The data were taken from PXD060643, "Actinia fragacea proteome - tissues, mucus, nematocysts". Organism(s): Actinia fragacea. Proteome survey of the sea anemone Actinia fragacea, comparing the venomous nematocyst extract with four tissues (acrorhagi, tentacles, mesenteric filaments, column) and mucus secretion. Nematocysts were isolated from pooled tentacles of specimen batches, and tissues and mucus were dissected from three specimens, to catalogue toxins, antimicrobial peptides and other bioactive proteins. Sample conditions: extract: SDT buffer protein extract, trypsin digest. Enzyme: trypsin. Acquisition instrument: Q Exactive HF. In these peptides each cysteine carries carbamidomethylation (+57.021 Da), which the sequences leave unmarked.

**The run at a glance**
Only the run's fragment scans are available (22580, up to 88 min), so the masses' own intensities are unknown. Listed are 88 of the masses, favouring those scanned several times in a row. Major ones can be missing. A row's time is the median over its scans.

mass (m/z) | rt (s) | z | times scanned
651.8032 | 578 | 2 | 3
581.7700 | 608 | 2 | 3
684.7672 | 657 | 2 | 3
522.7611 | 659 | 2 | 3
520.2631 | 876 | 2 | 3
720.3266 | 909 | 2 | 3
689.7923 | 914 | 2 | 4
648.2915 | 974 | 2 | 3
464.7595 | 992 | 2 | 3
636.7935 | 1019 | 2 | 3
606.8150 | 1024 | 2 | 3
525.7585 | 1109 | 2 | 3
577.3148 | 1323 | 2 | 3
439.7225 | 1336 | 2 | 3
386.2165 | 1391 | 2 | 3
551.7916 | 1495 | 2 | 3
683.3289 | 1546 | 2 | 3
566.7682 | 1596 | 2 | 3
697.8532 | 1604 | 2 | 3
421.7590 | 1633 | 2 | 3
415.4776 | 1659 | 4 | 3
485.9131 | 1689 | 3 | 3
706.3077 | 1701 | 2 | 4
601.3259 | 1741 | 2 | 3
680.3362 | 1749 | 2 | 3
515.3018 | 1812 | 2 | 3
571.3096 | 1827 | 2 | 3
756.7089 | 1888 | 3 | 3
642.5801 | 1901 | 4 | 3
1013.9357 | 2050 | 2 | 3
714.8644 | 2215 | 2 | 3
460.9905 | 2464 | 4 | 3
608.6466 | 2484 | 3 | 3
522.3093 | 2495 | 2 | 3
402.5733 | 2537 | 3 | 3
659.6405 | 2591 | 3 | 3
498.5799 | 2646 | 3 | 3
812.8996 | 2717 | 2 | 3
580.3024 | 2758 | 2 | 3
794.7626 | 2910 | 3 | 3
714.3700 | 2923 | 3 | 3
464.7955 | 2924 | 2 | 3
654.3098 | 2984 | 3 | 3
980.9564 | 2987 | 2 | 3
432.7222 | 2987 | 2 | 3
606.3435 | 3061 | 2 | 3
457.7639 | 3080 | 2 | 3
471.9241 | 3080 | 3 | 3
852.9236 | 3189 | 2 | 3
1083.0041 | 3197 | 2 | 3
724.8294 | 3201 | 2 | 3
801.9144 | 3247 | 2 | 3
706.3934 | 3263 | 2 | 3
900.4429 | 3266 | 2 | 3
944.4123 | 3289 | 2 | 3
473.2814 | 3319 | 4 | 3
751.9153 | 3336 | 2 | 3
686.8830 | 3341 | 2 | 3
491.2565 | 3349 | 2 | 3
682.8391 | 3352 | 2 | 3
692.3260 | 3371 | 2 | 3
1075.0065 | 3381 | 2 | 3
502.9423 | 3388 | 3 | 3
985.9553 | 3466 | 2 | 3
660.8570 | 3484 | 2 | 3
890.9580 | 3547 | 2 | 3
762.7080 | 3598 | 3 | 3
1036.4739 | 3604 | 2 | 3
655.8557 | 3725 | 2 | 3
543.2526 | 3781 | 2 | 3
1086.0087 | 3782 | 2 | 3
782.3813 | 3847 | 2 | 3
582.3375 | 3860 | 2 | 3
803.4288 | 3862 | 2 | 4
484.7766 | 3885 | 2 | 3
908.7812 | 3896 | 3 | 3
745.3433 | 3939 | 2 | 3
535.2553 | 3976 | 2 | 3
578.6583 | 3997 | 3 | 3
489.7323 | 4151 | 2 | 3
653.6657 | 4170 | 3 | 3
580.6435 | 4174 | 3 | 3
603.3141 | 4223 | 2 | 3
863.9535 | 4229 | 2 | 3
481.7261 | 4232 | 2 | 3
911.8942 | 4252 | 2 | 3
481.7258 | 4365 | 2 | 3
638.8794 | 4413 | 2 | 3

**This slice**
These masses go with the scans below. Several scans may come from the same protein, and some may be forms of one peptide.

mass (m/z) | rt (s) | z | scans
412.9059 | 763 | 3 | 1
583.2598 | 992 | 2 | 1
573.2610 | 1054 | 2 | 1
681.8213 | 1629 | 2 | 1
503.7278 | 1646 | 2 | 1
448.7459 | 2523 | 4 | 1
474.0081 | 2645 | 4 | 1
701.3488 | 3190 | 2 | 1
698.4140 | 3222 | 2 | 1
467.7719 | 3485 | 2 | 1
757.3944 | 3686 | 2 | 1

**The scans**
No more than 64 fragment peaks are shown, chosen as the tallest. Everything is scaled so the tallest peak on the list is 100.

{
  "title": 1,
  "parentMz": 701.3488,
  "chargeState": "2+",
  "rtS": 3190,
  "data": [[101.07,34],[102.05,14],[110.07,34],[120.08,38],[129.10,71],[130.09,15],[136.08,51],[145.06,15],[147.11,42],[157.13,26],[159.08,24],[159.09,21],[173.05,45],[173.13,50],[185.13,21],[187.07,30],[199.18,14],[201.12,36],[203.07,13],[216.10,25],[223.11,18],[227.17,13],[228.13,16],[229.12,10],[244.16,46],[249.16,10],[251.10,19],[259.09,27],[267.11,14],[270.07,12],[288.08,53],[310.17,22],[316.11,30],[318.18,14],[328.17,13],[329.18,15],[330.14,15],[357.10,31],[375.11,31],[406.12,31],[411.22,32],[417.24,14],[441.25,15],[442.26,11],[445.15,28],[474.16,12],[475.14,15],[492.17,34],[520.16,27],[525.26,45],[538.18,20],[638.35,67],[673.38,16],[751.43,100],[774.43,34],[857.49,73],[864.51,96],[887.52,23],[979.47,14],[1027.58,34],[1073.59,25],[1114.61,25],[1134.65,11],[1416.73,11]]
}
Identified fragments: 129.10 y1-H2O+; 130.09 y1-NH3+; 136.08 Imm-Y; 145.06 a2+; 147.11 y1+; 173.05 b2+; 199.18 int. II-CO; 203.07 int. DS; 216.10 int. NT; 223.11 int. SY-CO; 227.17 int. II; 228.13 int. LN; 251.10 int. SY; 270.07 b3-H2O+; 288.08 b3+; 310.17 y2+; 329.18 int. LNT; 357.10 b4-H2O+; 375.11 b4+; 411.22 y3+; 442.26 int. ILNT; 520.16 b5-H2O+; 525.26 y4+; 538.18 b5+; 638.35 y5+; 751.43 y6+; 864.51 y7+; 1027.58 y8+; 1114.61 y9+
Peptide call: DGDSYIILNTYK, secure, 99%

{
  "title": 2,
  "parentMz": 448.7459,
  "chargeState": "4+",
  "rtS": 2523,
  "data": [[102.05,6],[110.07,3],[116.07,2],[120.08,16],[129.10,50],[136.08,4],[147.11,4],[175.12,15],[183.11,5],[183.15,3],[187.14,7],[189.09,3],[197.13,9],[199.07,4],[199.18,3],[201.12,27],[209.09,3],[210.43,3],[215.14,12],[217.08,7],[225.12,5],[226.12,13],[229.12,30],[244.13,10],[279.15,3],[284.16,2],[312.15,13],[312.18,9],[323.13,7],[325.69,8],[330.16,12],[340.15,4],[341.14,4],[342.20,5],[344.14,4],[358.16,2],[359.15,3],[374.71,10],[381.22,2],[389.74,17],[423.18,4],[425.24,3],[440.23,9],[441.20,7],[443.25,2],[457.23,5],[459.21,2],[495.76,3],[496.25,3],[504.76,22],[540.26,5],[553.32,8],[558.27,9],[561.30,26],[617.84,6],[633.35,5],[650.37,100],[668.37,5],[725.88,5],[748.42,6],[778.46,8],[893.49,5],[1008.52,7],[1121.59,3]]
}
Identified fragments: 102.05 Imm-E; 110.07 Imm-H; 175.12 y1+; 187.14 int. TL-CO; 189.09 int. DT-CO; 197.13 int. TL-H2O; 199.07 int. DT-H2O; 201.12 a2+; 215.14 int. TL; 217.08 int. DT; 229.12 b2+; 244.13 int. DK; 312.15 int. LDT-H2O; 312.18 y2+; 325.69 y5++; 330.16 int. LDT; 340.15 int. ELD-H2O; 342.20 b3+; 344.14 int. LDD; 358.16 int. ELD; 359.15 int. DDK; 381.22 y6-NH3++; 389.74 y6++; 440.23 y3+; 443.25 int. LDTL; 457.23 b4+; 459.21 int. ELDT; 495.76 y8-H2O++; 496.25 y8-NH3++; 504.76 y8++; 540.26 b5-H2O+; 553.32 y4+; 558.27 b5+; 561.30 y9++; 617.84 y10++; 633.35 y5-NH3+; 650.37 y5+; 668.37 y11++; 725.88 y12++; 778.46 y6+; 893.49 y7+; 1008.52 y8+; 1121.59 y9+
Peptide call: VELDTLLDDKPIQHR, secure, 99%

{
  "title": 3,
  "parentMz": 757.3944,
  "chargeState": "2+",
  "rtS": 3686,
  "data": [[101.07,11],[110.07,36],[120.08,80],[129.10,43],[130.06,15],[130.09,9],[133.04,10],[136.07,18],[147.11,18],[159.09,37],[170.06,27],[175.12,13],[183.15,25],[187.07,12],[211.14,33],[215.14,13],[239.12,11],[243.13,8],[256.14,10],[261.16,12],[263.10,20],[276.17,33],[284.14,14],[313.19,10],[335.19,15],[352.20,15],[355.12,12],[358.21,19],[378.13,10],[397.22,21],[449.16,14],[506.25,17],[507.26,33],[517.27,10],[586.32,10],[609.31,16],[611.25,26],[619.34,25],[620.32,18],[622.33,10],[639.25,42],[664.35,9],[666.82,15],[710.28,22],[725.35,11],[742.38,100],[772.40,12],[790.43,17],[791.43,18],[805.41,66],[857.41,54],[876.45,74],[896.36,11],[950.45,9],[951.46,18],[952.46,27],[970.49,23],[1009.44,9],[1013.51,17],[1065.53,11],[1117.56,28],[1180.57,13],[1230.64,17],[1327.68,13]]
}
Identified fragments: 101.07 Imm-Q; 120.08 Imm-F; 129.10 y1-H2O+; 130.09 y1-NH3+; 147.11 y1+; 159.09 Imm-W; 256.14 a2+; 261.16 y2+; 284.14 b2+; 358.21 int. PLF; 397.22 b3+; 517.27 y5+; 586.32 int. PLFID; 664.35 y12++; 725.35 y7-NH3+; 742.38 y7+; 772.40 b6+; 857.41 y8+; 970.49 y9+; 1117.56 y10+; 1230.64 y11+; 1327.68 y12+
Peptide call: WPLFIDPQGQANK, secure, 99%

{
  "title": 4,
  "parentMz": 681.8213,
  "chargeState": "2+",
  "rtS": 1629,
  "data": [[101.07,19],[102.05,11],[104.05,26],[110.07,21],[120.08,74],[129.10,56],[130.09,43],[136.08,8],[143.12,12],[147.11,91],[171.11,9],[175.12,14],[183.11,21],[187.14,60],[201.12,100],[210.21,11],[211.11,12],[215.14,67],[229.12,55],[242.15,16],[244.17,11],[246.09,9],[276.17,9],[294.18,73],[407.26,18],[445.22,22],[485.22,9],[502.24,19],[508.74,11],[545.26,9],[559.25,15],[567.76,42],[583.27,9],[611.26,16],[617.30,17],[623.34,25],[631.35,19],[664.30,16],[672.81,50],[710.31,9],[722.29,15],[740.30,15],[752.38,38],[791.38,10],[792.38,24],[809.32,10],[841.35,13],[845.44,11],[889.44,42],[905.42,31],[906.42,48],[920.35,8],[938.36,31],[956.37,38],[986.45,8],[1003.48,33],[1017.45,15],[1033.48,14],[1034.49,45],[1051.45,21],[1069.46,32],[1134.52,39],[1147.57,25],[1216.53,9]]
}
Identified fragments: 102.05 a1+; 104.05 Imm-M; 110.07 Imm-H; 120.08 Imm-F; 129.10 y1-H2O+; 130.09 y1-NH3+; 147.11 y1+; 201.12 a2+; 211.11 b2-H2O+; 229.12 b2+; 246.09 int. MN; 276.17 y2-H2O+; 294.18 y2+; 407.26 y3+; 445.22 y7++; 502.24 y8++; 559.25 y9-NH3++; 567.76 y9++; 583.27 a5+; 611.26 b5+; 617.30 y10++; 623.34 y5+; 672.81 prec-H2O++; 722.29 b6-H2O+; 740.30 b6+; 752.38 y6+; 809.32 b7-H2O+; 889.44 y7+; 938.36 b8-H2O+; 956.37 b8+; 986.45 y8-NH3+; 1003.48 y8+; 1051.45 b9-H2O+; 1069.46 b9+; 1134.52 y9+; 1216.53 b10+
Peptide call: EVMNHESELFK, secure, 99%
Likely co-fragmented peptide: TLIQNCGANTIR/2 at m/z 680.86, with 175.12 y1+; 215.14 b2+; 631.35 y6+; 791.38 y7+; 905.42 y8+; 1033.48 y9+

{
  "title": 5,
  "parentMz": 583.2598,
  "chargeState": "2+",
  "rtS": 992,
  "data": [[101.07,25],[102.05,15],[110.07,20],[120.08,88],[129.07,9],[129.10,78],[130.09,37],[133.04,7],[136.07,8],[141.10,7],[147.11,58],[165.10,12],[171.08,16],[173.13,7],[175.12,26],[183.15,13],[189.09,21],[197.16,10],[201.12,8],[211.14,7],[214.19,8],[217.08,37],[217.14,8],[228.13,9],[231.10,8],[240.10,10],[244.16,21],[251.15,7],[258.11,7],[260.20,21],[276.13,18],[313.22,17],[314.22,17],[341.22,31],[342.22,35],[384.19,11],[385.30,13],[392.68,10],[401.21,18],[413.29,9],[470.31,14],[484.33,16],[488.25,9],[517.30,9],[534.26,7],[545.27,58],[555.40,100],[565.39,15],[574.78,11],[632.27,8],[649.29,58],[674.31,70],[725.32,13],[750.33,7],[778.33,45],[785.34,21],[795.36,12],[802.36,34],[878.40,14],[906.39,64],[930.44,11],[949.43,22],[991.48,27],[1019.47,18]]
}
Identified fragments: 101.07 Imm-Q; 102.05 Imm-E; 120.08 Imm-F; 175.12 y1+; 189.09 a2+; 217.08 b2+; 384.19 y3-NH3+; 392.68 y7-H2O++; 401.21 y3+; 488.25 y4+; 545.27 y5+; 674.31 y6+; 785.34 y7-NH3+; 802.36 y7+; 949.43 y8+
Peptide call: TDFQEGSPER, secure, 99%

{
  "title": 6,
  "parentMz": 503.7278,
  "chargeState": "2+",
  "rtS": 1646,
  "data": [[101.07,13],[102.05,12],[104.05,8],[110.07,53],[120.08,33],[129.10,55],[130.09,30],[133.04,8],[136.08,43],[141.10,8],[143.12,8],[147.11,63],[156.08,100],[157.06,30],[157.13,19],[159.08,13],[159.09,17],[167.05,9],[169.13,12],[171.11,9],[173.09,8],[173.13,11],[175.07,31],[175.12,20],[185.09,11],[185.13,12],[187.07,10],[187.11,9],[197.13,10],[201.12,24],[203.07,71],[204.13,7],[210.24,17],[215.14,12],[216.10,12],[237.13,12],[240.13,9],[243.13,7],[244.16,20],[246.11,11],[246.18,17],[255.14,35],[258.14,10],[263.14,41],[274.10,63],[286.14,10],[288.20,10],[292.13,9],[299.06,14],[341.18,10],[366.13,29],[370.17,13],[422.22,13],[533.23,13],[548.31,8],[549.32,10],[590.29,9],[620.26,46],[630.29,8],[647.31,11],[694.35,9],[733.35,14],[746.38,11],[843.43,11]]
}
Identified fragments: 110.07 Imm-H; 136.08 Imm-Y; 156.08 y1+; 175.07 a2+; 203.07 b2+; 237.13 y2-H2O+; 246.11 a3+; 255.14 y2+; 274.10 b3+; 366.13 int. SYD; 370.17 y3+; 533.23 y4+; 620.26 y5+; 733.35 y6+
Peptide call: SDALSYDVH, secure, 99%

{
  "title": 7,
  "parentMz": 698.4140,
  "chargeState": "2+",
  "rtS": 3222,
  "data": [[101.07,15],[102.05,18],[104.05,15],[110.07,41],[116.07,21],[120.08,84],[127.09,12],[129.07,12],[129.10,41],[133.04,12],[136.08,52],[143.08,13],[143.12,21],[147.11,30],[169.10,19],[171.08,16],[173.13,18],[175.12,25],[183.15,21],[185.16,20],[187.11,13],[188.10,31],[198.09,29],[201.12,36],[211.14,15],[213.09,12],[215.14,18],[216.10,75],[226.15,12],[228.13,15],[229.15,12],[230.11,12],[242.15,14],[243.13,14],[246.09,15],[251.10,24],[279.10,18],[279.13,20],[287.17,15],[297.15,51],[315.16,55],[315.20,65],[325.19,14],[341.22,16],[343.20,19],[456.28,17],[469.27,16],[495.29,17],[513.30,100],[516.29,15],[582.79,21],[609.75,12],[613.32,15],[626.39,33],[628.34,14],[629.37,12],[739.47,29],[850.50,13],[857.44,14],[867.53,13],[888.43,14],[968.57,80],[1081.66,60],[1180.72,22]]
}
Identified fragments: 101.07 Imm-Q; 129.10 y1-H2O+; 147.11 y1+; 169.10 int. PA; 183.15 int. LP-CO; 188.10 a2+; 198.09 b2-H2O+; 201.12 y2-NH3+; 211.14 int. LP; 215.14 int. IT; 216.10 b2+; 230.11 int. TQ; 242.15 int. QL; 287.17 a3+; 297.15 b3-H2O+; 315.16 b3+; 315.20 y3+; 325.19 int. ITQ-H2O; 343.20 int. ITQ; 456.28 int. ITQL; 495.29 y5-H2O+; 513.30 y5+; 626.39 y6+; 739.47 y7+; 850.50 y8-NH3+; 867.53 y8+; 968.57 y9+; 1081.66 y10+; 1180.72 y11+
Peptide call: NTVITQLLPTPAK, secure, 99%

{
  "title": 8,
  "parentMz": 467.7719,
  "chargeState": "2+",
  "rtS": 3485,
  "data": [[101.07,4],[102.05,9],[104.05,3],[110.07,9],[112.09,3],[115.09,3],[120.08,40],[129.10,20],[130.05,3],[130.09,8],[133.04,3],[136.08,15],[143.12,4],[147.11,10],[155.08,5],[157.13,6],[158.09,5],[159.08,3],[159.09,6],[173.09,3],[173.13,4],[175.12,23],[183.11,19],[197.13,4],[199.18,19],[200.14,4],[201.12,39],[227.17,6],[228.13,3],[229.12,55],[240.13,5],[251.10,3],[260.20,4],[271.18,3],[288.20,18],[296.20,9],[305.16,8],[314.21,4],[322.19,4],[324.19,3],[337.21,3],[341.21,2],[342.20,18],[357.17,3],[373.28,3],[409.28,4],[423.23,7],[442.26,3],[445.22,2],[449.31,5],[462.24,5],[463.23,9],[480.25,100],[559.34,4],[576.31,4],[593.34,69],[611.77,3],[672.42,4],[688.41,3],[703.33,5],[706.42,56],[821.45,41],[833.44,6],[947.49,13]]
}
Identified fragments: 112.09 Imm-R-NH3; 120.08 Imm-F; 158.09 y1-NH3+; 159.08 int. GT; 175.12 y1+; 199.18 int. LL-CO; 201.12 a2+; 227.17 int. LL; 229.12 b2+; 305.16 y2-NH3+; 314.21 a3+; 322.19 y2+; 324.19 b3-H2O+; 342.20 b3+; 423.23 y3+; 462.24 y4-H2O+; 463.23 y4-NH3+; 480.25 y4+; 576.31 y5-NH3+; 593.34 y5+; 688.41 y6-H2O+; 706.42 y6+; 821.45 y7+
Peptide call: LDLLGTFR, secure, 99%

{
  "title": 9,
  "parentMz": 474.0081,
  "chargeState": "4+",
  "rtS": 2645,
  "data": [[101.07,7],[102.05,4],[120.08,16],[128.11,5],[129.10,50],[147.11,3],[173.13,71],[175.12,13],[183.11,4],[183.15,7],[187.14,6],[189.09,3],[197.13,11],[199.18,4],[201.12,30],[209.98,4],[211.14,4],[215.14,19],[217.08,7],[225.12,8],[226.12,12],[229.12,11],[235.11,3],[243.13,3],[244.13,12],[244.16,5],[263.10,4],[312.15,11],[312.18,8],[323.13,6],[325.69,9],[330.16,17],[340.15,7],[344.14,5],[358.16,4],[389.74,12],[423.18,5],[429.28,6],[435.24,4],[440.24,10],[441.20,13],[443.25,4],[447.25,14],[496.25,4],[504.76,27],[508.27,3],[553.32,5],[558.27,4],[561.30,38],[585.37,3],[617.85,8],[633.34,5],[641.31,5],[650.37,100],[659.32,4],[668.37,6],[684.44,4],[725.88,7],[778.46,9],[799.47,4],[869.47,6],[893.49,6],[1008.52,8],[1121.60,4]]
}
Relative to scan 2, this peptide measures about 101.05 Da heavier. Recurring here: that scan's y7+, y8+, y8++, y9+, y9++, y10++, y11++ and y12++. Shifted by that mass: that scan's b2+ to 330.16 (b3+ here), b3+ to 443.25 (b4+ here), b4+ to 558.27 (b5+ here), b5+ to 659.32 (b6+ here).
Identified fragments: 101.07 Imm-Q; 102.05 Imm-E; 173.13 a2+; 175.12 y1+; 183.11 b2-H2O+; 183.15 int. PI-CO; 187.14 int. TL-CO; 189.09 int. DT-CO; 197.13 int. TL-H2O; 201.12 b2+; 211.14 int. PI; 215.14 int. TL; 217.08 int. DT; 225.12 int. EL-H2O; 229.12 int. VE; 243.13 int. EL; 244.13 int. DK; 312.15 b3-H2O+; 312.18 y2+; 325.69 y5++; 330.16 b3+; 340.15 int. ELD-H2O; 344.14 int. LDD; 358.16 int. ELD; 389.74 y6++; 440.24 y3+; 443.25 b4+; 447.25 y7++; 496.25 y8-NH3++; 504.76 y8++; 553.32 y4+; 558.27 b5+; 561.30 y9++; 617.85 y10++; 633.34 y5-NH3+; 641.31 b6-H2O+; 650.37 y5+; 659.32 b6+; 668.37 y11++; 725.88 y12++; 778.46 y6+; 893.49 y7+; 1008.52 y8+; 1121.60 y9+
Peptide call: TVELDTLLDDKPIQHR, secure, 99%

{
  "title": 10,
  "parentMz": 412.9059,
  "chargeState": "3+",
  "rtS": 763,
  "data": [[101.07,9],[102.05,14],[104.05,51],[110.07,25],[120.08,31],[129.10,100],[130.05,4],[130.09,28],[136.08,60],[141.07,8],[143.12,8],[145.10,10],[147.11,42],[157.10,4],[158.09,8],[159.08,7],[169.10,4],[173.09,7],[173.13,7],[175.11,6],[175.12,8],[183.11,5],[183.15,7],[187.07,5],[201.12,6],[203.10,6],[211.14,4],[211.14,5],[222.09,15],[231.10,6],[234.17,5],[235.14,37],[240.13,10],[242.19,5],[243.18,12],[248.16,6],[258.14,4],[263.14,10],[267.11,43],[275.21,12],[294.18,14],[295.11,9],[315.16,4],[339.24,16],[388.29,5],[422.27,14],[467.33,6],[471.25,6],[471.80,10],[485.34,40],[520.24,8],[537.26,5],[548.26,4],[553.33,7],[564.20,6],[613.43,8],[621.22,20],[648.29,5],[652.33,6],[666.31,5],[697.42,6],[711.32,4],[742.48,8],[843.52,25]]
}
Identified fragments: 102.05 Imm-E; 104.05 Imm-M; 129.10 y1-H2O+; 130.09 y1-NH3+; 136.08 Imm-Y; 147.11 y1+; 173.13 int. VT-CO; 183.11 int. VT-H2O; 183.15 int. PL-CO; 201.12 int. VT; 203.10 int. TE-CO; 211.14 int. PL; 231.10 int. TE; 235.14 int. YV-CO; 240.13 int. EK-H2O; 242.19 int. LK; 243.18 y4++; 258.14 int. EK; 263.14 int. YV; 267.11 a2+; 275.21 y2+; 295.11 b2+; 339.24 int. KPL; 388.29 y3+; 422.27 y7++; 467.33 y4-H2O+; 471.80 y8++; 485.34 y4+; 553.33 y9++; 613.43 y5+; 742.48 y6+; 843.52 y7+
Peptide call: MYVTEKPLKK, secure, 99%

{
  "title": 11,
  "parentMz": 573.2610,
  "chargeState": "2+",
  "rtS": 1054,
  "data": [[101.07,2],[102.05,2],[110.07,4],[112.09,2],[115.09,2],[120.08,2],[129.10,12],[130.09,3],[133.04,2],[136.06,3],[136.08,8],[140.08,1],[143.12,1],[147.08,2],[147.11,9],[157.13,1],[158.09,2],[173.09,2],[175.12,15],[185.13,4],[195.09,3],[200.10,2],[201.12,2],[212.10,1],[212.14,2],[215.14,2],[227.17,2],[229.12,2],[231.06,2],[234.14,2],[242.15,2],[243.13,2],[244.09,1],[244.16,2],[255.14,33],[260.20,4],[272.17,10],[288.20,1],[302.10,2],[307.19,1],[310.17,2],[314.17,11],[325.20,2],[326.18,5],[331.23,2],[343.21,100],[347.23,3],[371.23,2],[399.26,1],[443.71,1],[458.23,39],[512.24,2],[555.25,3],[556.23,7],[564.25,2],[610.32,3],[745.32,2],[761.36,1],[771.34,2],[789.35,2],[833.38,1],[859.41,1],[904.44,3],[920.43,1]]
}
Identified fragments: 101.07 a1+; 102.05 Imm-E; 129.10 y1-H2O+; 130.09 y1-NH3+; 136.08 Imm-Y; 147.11 y1+; 244.09 b2+; 310.17 y2+; 564.25 prec-H2O++; 610.32 y6+
Peptide call: QDEYGTAAYK, uncertain, 45%

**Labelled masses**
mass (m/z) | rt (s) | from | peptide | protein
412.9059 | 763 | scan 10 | MYVTEKPLKK | Gelsolin-like protein 1 (A0A6P8IEX9)
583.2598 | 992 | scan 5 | TDFQEGSPER | Persulfide dioxygenase ETHE1, mitochondrial (A0A6P8H1C3)
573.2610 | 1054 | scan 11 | QDEYGTAAYK (only a guess) | Gelsolin-like protein 1 (A0A6P8IEX9), if the peptide is right
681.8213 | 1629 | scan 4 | EVMNHESELFK | Gelsolin-like protein 1 (A0A6P8IEX9)
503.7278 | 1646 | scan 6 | SDALSYDVH | Gelsolin-like protein 1 (A0A6P8IEX9)
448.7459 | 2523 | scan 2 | VELDTLLDDKPIQHR | Gelsolin-like protein 1 (A0A6P8IEX9)
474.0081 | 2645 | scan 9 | TVELDTLLDDKPIQHR | Gelsolin-like protein 1 (A0A6P8IEX9)
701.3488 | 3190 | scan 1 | DGDSYIILNTYK | Gelsolin-like protein 1 (A0A6P8IEX9)
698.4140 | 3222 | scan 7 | NTVITQLLPTPAK | Dynein heavy chain 1, axonemal-like (A0A6P8HGS5)
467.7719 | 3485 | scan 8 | LDLLGTFR | Dynein heavy chain 1, axonemal-like (A0A6P8HGS5)
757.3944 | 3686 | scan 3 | WPLFIDPQGQANK | Dynein heavy chain 1, axonemal-like (A0A6P8HGS5)

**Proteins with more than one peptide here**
- Scans 1, 2, 4, 6, 9 and 10: 6 peptides of Gelsolin-like protein 1 (LOC116300251, A0A6P8IEX9, Actinia tenebrosa). These scans cover residues 71-82, 87-95, 114-140 and 179-188 of its 369 residues. Scan 11 may belong here too.
- Scans 3, 7 and 8: 3 peptides of Dynein heavy chain 1, axonemal-like (LOC116292435, A0A6P8HGS5, Actinia tenebrosa). These scans cover residues 904-916, 1291-1298 and 1713-1725 of its 2748 residues.